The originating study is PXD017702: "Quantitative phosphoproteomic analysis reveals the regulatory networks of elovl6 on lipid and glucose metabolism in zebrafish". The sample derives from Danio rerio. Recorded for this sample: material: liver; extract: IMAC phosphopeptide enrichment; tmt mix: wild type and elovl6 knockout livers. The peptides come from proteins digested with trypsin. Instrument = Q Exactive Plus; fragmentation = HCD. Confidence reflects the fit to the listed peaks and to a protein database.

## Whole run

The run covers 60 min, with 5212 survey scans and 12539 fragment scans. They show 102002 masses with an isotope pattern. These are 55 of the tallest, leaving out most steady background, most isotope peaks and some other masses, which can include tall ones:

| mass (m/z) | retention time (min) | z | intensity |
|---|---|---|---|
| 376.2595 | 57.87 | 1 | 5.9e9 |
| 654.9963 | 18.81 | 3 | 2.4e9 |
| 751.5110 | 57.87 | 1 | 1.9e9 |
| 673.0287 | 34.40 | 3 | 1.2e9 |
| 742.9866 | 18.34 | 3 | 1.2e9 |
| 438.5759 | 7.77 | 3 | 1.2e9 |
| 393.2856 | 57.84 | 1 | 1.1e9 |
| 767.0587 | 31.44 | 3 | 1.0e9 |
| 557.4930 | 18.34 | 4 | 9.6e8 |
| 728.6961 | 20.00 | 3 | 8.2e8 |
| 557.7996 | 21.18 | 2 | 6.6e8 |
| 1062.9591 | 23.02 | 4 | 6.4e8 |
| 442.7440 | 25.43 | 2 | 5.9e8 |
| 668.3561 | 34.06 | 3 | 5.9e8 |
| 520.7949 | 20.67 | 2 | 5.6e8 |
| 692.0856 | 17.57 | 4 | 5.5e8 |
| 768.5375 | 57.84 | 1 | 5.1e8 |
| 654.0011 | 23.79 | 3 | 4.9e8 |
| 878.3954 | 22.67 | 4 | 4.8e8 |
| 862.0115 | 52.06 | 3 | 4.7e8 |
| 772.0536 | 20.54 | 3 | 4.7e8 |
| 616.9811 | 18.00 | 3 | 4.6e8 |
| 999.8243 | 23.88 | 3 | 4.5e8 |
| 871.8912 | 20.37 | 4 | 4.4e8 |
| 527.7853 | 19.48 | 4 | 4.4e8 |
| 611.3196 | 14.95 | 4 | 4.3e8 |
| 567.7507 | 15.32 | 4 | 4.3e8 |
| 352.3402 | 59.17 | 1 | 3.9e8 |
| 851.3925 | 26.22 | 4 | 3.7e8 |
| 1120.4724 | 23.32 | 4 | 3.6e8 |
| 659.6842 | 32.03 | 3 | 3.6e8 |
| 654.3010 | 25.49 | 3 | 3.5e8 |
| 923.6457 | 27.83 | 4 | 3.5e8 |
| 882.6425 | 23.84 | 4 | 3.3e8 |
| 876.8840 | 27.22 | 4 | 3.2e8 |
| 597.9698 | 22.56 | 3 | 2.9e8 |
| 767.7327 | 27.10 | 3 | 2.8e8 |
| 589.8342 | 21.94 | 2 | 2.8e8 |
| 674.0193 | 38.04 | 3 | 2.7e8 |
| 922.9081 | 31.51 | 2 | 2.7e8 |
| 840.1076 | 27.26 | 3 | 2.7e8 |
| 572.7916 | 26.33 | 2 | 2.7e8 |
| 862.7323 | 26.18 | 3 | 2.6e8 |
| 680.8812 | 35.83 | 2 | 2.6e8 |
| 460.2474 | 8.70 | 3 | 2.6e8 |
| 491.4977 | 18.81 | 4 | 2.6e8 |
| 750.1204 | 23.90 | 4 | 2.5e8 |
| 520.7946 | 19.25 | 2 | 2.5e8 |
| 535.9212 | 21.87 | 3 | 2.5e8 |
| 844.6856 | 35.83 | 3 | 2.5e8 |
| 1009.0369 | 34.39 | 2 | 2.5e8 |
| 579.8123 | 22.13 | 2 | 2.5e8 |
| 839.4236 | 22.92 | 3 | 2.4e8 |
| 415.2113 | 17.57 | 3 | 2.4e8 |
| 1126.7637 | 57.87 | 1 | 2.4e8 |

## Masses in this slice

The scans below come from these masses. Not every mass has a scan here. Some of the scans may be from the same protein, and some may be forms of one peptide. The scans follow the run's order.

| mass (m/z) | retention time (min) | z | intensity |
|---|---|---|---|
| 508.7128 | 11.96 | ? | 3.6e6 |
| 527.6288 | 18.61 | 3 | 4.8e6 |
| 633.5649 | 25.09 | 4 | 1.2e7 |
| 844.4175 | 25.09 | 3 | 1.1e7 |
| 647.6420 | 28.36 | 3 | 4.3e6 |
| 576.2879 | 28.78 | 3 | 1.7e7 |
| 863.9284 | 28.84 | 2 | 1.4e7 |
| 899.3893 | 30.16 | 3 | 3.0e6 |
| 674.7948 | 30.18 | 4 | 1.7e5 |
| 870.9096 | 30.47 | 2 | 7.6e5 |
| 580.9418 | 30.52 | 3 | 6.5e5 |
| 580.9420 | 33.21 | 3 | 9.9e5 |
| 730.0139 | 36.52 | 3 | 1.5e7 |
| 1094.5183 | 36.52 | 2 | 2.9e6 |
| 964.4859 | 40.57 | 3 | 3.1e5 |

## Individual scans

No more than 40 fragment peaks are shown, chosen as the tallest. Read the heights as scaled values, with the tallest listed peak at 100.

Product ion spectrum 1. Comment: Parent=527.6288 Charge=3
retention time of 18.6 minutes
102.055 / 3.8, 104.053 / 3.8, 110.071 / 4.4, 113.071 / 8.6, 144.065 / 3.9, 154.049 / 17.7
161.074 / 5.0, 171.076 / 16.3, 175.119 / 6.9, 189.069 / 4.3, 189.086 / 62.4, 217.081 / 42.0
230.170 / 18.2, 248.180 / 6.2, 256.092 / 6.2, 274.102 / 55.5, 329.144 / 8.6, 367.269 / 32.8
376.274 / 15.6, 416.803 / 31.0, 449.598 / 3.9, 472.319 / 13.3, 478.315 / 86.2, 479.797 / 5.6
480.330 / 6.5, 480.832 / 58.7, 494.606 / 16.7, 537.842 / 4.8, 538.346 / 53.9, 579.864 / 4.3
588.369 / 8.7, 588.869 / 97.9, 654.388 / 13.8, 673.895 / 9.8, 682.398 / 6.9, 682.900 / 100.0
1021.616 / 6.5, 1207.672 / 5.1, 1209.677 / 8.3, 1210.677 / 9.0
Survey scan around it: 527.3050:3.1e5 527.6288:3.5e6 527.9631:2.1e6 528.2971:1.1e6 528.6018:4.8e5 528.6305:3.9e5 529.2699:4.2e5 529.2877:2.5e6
Ion assignments:
mz,ion
376.274,y1 +K[TMT6plex]
367.269,y2²⁺ +K[TMT6plex]
416.803,y3²⁺ +V
480.832,y4²⁺ +Q
538.346,y5²⁺ +D
588.869,y6²⁺ +T
654.388,y7²⁺ +M
682.900,y8²⁺ +G
217.081,b2 +SE
274.102,b3 +G
472.319,y4-NH3²⁺
579.864,y6-H2O²⁺
673.895,y8-H2O²⁺
256.092,b3-H2O
189.086,a2
161.074,internal-GM-CO
189.069,internal-GM
102.055,imm E
104.053,imm M
230.170,tag ion
Top candidate: SEGMTDQVK[TMT6plex]K[TMT6plex] - confident, 99%

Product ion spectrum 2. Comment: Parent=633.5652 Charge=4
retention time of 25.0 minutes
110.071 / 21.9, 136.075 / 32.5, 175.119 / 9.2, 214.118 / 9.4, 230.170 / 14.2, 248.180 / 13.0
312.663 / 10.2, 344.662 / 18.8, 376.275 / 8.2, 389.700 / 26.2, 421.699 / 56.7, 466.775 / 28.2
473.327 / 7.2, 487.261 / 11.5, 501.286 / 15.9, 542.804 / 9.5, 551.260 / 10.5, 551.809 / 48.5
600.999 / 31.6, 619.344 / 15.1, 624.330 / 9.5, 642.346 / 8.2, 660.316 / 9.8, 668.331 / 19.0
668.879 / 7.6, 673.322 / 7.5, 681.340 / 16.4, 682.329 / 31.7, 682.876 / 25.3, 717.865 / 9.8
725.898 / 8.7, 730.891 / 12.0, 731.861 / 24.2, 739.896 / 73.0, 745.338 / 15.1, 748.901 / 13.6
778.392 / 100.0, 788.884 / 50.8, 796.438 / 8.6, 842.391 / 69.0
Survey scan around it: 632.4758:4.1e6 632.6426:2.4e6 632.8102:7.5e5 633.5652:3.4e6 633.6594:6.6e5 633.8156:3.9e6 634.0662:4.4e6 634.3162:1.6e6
Ion assignments:
mz,ion
175.119,y1 +R
551.260,y4 +QM[Oxidation]T
344.662,y5²⁺ +H
745.338,y6 +G
842.391,y7 +P
421.699,y7²⁺
466.775,b4²⁺
682.329,b7²⁺ +S[Phospho]TY
731.861,b8²⁺ +V
788.884,b9²⁺ +N
487.261,y4-CH4SO
312.663,y5-CH4SO²⁺
681.340,y6-CH4SO
778.392,y7-CH4SO
389.700,y7-CH4SO²⁺
501.286,b5-H3PO4²⁺
551.809,b6-H3PO4²⁺
673.322,b7-H2O²⁺
682.876,b8-H3PO4²⁺
739.896,b9-H3PO4²⁺
796.438,b10-H3PO4²⁺
214.118,internal-VN
110.071,imm H
136.075,imm Y
230.170,tag ion
Top candidate: [TMT6plex]-EK[TMT6plex]TDS[Phospho]TYVNIPGHQM[Oxidation]TR - fairly confident, 90%; alternatively [TMT6plex]-EK[TMT6plex]TDST[Phospho]YVNIPGHQM[Oxidation]TR - doubtful, 5%
The site of the modification is ambiguous.

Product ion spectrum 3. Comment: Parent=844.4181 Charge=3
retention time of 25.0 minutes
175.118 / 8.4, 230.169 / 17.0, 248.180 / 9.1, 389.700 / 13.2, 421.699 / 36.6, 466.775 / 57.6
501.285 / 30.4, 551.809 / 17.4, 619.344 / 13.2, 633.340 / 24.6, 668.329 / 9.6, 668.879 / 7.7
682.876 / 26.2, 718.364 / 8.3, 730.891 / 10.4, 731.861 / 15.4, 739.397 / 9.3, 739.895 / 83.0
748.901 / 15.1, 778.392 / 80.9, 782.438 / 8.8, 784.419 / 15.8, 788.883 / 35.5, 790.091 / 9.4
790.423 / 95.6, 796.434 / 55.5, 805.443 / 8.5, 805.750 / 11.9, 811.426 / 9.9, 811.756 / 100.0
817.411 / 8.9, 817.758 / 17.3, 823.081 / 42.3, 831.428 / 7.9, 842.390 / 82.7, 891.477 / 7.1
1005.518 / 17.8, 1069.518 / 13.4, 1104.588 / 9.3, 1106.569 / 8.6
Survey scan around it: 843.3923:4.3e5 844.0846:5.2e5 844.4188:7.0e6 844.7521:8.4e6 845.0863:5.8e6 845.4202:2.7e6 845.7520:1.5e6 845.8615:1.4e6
Same neutral mass as scan 2, in a different charge state and at about the same time. Recurring here: scan 2's b4²⁺, b8²⁺, b9²⁺, y1, y7 and y7²⁺.
Ion assignments:
mz,ion
175.118,y1 +R
842.390,y7
421.699,y7²⁺
1069.518,y9 +NI
466.775,b4²⁺
731.861,b8²⁺
788.883,b9²⁺ +N
778.392,y7-CH4SO
389.700,y7-CH4SO²⁺
891.477,y8-CH4SO
1005.518,y9-CH4SO
1104.588,y10-CH4SO
501.285,b5-H3PO4²⁺
551.809,b6-H3PO4²⁺
633.340,b7-H3PO4²⁺
682.876,b8-H3PO4²⁺
739.895,b9-H3PO4²⁺
796.434,b10-H3PO4²⁺
811.756,precursor-H3PO4³⁺
823.081,precursor-CH4SO³⁺
230.169,tag ion
Top candidate: [TMT6plex]-EK[TMT6plex]TDS[Phospho]TYVNIPGHQM[Oxidation]TR - fairly confident, 95%

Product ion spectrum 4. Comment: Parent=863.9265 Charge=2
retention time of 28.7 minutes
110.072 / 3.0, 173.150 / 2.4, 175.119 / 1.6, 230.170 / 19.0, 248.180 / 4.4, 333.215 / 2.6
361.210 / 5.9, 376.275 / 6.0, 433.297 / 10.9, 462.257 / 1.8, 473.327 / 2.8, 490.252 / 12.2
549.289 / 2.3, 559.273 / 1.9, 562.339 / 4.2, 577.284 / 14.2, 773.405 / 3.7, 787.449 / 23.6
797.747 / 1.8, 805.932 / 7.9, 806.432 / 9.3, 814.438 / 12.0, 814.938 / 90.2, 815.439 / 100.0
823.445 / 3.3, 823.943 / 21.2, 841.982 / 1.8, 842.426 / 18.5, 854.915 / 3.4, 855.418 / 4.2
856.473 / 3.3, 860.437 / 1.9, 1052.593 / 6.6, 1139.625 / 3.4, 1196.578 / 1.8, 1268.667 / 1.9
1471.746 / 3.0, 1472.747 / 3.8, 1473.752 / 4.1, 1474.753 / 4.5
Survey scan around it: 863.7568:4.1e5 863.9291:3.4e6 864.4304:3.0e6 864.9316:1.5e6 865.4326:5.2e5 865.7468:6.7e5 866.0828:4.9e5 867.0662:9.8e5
Ion assignments:
mz,ion
376.275,y1 +K[TMT6plex]
433.297,y2 +G
562.339,y3 +E
787.449,y5 +PQ
361.210,b1 +[TMT6plex]-M
490.252,b2 +E
577.284,b3 +S
773.405,b5 +PV
856.473,y6-H3PO4
1052.593,y8-H3PO4
1139.625,y9-H3PO4
1268.667,y10-H3PO4
559.273,b3-H2O
842.426,b6-H3PO4
1196.578,b9-H3PO4
333.215,a1
462.257,a2
549.289,a3
814.938,precursor-H3PO4²⁺
854.915,precursor-H2O²⁺
855.418,precursor-NH3²⁺
230.170,tag ion
815.439,precursor-H3PO4²⁺ 13C
Top candidate: [TMT6plex]-MESPVS[Phospho]PQEGK[TMT6plex] - confident, 99%

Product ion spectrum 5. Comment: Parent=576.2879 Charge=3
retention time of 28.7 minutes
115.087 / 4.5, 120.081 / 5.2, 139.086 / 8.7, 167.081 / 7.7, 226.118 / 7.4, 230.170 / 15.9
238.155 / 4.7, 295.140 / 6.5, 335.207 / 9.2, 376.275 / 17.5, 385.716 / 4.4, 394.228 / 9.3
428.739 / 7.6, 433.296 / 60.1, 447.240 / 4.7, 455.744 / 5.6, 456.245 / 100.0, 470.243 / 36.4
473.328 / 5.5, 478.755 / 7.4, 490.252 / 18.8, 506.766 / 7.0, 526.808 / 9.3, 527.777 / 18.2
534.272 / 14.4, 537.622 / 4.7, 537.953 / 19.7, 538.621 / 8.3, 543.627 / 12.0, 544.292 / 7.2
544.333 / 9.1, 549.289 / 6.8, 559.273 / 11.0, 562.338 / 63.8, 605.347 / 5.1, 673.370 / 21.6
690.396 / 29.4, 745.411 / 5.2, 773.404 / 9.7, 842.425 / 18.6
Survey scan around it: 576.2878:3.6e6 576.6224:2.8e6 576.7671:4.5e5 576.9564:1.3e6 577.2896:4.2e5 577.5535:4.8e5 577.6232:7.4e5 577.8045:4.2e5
The same neutral mass as scan 4, at another charge and at about the same time. Recurring here: scan 4's b2, b5, y1, y2 and y3.
Ion assignments:
mz,ion
376.275,y1 +K[TMT6plex]
433.296,y2 +G
562.338,y3 +E
690.396,y4 +Q
394.228,y5²⁺ +P
490.252,b2 +[TMT6plex]-ME
773.404,b5 +SPV
544.333,y3-H2O
673.370,y4-NH3
385.716,y5-NH3²⁺
428.739,y6-H3PO4²⁺
559.273,b3-H2O
842.425,b6-H3PO4
549.289,a3
745.411,a5
543.627,precursor-H3PO4³⁺
226.118,internal-PQ
230.170,tag ion
Top candidate: [TMT6plex]-MESPVS[Phospho]PQEGK[TMT6plex] - fairly confident, 95%

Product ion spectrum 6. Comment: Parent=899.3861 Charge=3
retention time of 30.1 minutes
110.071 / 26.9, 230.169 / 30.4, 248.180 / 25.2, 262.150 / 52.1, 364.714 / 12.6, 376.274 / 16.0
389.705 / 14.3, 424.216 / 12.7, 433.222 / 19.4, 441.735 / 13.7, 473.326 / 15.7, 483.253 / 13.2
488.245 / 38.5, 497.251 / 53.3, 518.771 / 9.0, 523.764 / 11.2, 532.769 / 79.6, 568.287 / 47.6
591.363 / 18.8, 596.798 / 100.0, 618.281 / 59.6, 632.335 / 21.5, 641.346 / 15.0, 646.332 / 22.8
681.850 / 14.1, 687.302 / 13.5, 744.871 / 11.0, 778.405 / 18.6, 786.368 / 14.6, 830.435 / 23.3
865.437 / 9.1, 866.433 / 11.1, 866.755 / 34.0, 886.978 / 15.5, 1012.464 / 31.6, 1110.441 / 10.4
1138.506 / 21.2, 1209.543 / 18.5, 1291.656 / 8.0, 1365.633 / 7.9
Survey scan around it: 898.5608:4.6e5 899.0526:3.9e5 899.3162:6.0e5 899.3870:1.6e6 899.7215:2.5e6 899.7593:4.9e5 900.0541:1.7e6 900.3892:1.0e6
Ion assignments:
mz,ion
262.150,y2 +SR
618.281,y6
1110.441,y10
641.346,b3 +[TMT6plex]-YFT
778.405,b4 +H
389.705,b4²⁺
865.437,b5 +S
433.222,b5²⁺
497.251,b6²⁺ +Q
532.769,b7²⁺ +A
568.287,b8²⁺ +A
596.798,b9²⁺ +G
1291.656,b10 +V
646.332,b10²⁺
681.850,b11²⁺ +A
687.302,y7-H3PO4
786.368,y8-H3PO4
1012.464,y10-H3PO4
424.216,b5-H2O²⁺
488.245,b6-H2O²⁺
523.764,b7-H2O²⁺
744.871,b13-H3PO4²⁺
110.071,imm H
230.169,tag ion
Top candidate: [TMT6plex]-YFTHSQAAGVAGS[Phospho]PEVS[Phospho]PGSDSR - fairly confident, 90%

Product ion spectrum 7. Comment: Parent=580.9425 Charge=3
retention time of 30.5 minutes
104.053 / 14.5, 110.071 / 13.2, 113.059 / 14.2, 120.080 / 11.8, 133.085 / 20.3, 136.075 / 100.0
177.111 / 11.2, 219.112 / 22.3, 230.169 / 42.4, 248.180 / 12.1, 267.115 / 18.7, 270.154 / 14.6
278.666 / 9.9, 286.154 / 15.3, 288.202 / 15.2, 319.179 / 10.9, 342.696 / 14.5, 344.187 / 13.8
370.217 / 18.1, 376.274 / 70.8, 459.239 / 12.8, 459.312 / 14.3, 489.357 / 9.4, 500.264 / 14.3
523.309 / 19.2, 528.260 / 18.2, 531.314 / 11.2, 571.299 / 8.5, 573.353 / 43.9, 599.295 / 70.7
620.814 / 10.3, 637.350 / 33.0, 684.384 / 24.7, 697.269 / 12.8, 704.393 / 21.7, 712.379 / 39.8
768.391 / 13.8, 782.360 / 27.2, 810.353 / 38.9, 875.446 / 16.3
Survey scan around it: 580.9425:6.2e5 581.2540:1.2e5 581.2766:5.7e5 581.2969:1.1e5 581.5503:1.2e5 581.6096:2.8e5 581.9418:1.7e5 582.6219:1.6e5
Ion assignments:
mz,ion
376.274,y1 +K[TMT6plex]
523.309,y2 +M[Oxidation]
637.350,y3 +N
319.179,y3²⁺
768.391,y4 +M
459.239,b3 +[TMT6plex]-GGD
697.269,b5 +S[Phospho]A
810.353,b6 +I
459.312,y2-CH4SO
573.353,y3-CH4SO
704.393,y4-CH4SO
528.260,b4-H3PO4
599.295,b5-H3PO4
712.379,b6-H3PO4
875.446,b7-H3PO4
782.360,a6
104.053,imm M
136.075,imm Y
230.169,tag ion
Top candidate: [TMT6plex]-GGDS[Phospho]AIYMNM[Oxidation]K[TMT6plex] - confident, 99%

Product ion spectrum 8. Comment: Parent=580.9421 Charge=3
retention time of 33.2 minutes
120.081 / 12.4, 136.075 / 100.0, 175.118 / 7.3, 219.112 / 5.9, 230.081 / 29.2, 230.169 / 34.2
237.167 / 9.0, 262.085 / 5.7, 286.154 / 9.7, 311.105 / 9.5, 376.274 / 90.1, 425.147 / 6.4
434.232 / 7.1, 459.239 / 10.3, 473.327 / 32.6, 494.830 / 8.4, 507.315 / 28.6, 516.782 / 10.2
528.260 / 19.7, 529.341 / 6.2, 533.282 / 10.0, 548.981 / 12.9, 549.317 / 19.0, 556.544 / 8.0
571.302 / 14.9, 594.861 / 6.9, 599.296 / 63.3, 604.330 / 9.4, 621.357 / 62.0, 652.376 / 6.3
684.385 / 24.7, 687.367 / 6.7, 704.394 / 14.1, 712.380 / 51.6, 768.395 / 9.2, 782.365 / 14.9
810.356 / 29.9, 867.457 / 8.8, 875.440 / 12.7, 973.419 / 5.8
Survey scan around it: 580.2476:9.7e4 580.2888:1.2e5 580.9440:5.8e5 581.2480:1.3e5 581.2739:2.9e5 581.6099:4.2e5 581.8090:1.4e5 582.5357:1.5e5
Same precursor as scan 7, but 3 min later. A modification may sit on another residue here, which would move the fragments between the two sites. Shared peaks include that scan's b3, b6, y1 and y4.
Ion assignments:
mz,ion
376.274,y1 +K[TMT6plex]
507.315,y2 +M
621.357,y3 +N
768.395,y4 +M[Oxidation]
459.239,b3 +[TMT6plex]-GGD
810.356,b6 +S[Phospho]AI
973.419,b7 +Y
604.330,y3-NH3
704.394,y4-CH4SO
867.457,y5-CH4SO
528.260,b4-H3PO4
599.296,b5-H3PO4
712.380,b6-H3PO4
875.440,b7-H3PO4
782.365,a6
262.085,internal-M[Oxidation]N
311.105,internal-YM[Oxidation]
425.147,internal-YM[Oxidation]N
136.075,imm Y
230.169,tag ion
Top candidate: [TMT6plex]-GGDS[Phospho]AIYM[Oxidation]NMK[TMT6plex] - confident, 99%

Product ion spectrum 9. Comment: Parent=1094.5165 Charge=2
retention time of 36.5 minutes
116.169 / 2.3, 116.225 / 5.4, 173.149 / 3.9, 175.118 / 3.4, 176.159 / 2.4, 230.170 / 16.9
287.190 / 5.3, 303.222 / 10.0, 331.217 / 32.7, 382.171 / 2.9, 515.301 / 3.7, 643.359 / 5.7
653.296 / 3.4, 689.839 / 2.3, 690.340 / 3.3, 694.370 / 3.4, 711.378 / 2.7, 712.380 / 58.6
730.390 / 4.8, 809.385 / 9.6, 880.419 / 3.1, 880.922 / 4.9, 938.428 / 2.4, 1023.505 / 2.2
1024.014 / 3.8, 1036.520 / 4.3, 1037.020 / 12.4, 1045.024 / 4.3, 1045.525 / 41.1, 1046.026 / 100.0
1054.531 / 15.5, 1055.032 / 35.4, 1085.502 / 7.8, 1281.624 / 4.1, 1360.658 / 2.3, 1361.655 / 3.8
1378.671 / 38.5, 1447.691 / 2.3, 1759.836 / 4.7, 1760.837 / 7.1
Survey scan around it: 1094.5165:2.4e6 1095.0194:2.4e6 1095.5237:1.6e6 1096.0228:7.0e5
Ion assignments:
mz,ion
175.118,y1 +R
653.296,y5
809.385,y7 +GV
938.428,y8 +E
1085.502,y9 +F
1281.624,y11 +PV
1378.671,y12 +P
689.839,y12²⁺
331.217,b1 +[TMT6plex]-T
515.301,b3 +PS
643.359,b4 +Q
1360.658,y12-H2O
1447.691,y13-H3PO4
1759.836,y16-H3PO4
880.419,y16-H3PO4²⁺
712.380,b5-H3PO4
303.222,a1
1045.525,precursor-H3PO4²⁺
230.170,tag ion
690.340,y12²⁺ 13C
880.922,y16-H3PO4²⁺ 13C
1046.026,precursor-H3PO4²⁺ 13C
1760.837,y16-H3PO4 13C
Top candidate: [TMT6plex]-TPSQS[Phospho]PPVFEGVYNNSR - confident, 99%

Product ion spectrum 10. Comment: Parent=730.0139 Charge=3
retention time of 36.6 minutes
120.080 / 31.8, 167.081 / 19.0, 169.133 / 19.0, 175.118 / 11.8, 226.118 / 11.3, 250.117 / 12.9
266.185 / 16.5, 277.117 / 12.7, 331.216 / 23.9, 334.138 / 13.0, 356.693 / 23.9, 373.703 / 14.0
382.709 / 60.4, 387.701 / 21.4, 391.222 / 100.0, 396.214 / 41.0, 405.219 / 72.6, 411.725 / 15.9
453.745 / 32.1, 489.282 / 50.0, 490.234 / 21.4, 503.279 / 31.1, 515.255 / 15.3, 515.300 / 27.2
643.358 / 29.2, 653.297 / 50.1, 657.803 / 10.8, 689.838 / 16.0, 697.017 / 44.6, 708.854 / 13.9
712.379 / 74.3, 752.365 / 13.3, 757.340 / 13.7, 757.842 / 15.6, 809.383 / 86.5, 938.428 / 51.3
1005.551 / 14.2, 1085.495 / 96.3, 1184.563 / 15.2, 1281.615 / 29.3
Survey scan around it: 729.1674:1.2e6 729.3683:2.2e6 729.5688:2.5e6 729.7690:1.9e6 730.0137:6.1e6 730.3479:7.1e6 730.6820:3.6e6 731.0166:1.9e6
The same neutral mass as scan 9, in a different charge state and at about the same time. Shared peaks include scan 9's b4, y1, y5, y7, y8, y9, y11 and y12²⁺.
Ion assignments:
mz,ion
175.118,y1 +R
490.234,y4 +NNS
653.297,y5 +Y
752.365,y6 +V
809.383,y7 +G
938.428,y8 +E
1085.495,y9 +F
1184.563,y10 +V
1281.615,y11 +P
689.838,y12²⁺ +P
331.216,b1 +[TMT6plex]-T
515.300,b3 +PS
643.358,b4 +Q
712.379,b5-H3PO4
1005.551,b8-H3PO4
277.117,internal-FE
334.138,internal-FEG
120.080,imm F
Top candidate: [TMT6plex]-TPSQS[Phospho]PPVFEGVYNNSR - confident, 99%

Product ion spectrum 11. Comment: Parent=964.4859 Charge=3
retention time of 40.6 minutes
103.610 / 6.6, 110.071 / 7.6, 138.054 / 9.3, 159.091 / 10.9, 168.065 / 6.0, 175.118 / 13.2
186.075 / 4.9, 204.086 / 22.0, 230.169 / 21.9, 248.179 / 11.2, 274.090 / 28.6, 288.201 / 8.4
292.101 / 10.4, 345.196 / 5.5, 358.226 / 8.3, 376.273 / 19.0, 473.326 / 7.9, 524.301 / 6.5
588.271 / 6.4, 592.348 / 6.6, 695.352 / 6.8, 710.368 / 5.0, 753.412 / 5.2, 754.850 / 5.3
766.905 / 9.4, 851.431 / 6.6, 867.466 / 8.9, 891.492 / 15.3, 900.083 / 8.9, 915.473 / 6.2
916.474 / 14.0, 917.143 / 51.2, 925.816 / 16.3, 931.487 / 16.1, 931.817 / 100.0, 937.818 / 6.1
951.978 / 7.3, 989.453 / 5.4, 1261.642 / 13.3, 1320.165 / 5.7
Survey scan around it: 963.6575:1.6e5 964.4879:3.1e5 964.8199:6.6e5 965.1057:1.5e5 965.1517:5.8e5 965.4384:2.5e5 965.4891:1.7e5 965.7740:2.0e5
Ion assignments:
mz,ion
376.273,y1 +K[TMT6plex]
592.348,y3 +SE
891.492,y6 +AEV
1261.642,y10
851.431,b5
710.368,b10-H3PO4²⁺
766.905,b11-H3PO4²⁺
951.978,b15-H3PO4²⁺
931.817,precursor-H3PO4³⁺
230.169,tag ion
Top candidate: [TMT6plex]-SYELETS[Phospho]RELLPTGDAEVSEK[TMT6plex] - tentative, 55%; alternatively [TMT6plex]-SYELET[Phospho]SRELLPTGDAEVSEK[TMT6plex] - doubtful, 30%
The site of the modification is ambiguous.

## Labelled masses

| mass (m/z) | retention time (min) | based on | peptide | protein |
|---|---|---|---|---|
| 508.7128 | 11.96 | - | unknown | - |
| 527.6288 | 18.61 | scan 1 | SEGMTDQVK[TMT6plex]K[TMT6plex] | atxn2l |
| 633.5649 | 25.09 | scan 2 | [TMT6plex]-EK[TMT6plex]TDS[Phospho]TYVNIPGHQM[Oxidation]TR (site uncertain) | Uncharacterized protein isoform X1 (A0AC58HGS0) |
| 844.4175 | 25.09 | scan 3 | [TMT6plex]-EK[TMT6plex]TDS[Phospho]TYVNIPGHQM[Oxidation]TR | Uncharacterized protein isoform X1 (A0AC58HGS0) |
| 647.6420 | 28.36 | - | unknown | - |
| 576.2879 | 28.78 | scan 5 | [TMT6plex]-MESPVS[Phospho]PQEGK[TMT6plex] | atxn2l |
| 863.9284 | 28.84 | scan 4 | [TMT6plex]-MESPVS[Phospho]PQEGK[TMT6plex] | atxn2l |
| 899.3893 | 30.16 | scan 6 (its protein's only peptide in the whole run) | [TMT6plex]-YFTHSQAAGVAGS[Phospho]PEVS[Phospho]PGSDSR | tnrc6bb.1 (rests on one peptide) |
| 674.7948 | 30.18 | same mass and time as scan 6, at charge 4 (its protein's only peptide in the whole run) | [TMT6plex]-YFTHSQAAGVAGS[Phospho]PEVS[Phospho]PGSDSR | tnrc6bb.1 (rests on one peptide) |
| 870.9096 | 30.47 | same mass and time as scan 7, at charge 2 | [TMT6plex]-GGDS[Phospho]AIYMNM[Oxidation]K[TMT6plex] | Uncharacterized protein isoform X1 (A0AC58HGS0) |
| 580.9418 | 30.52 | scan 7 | [TMT6plex]-GGDS[Phospho]AIYMNM[Oxidation]K[TMT6plex] | Uncharacterized protein isoform X1 (A0AC58HGS0) |
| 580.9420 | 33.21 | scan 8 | [TMT6plex]-GGDS[Phospho]AIYM[Oxidation]NMK[TMT6plex] | Uncharacterized protein isoform X1 (A0AC58HGS0) |
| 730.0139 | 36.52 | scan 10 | [TMT6plex]-TPSQS[Phospho]PPVFEGVYNNSR | atxn2l |
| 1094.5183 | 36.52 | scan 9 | [TMT6plex]-TPSQS[Phospho]PPVFEGVYNNSR | atxn2l |
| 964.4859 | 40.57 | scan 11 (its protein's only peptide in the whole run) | [TMT6plex]-SYELETS[Phospho]RELLPTGDAEVSEK[TMT6plex] (site uncertain) | Equilibrative nucleoside transporter 2 (A0AC58G1Y3) (rests on one peptide) |

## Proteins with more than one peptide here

- Scans 1, 4, 5, 9 and 10: 3 peptides of Ataxin-2-like protein isoform X1 (atxn2l, A0A8M3AQQ2). These scans cover residues 47-63, 495-505 and 638-647 of its 998 residues.
- Scans 2, 3, 7 and 8: 2 peptides of Uncharacterized protein isoform X1 (zgc:198329, A0AC58HGS0). These scans cover residues 357-373 and 382-392 of its 414 residues.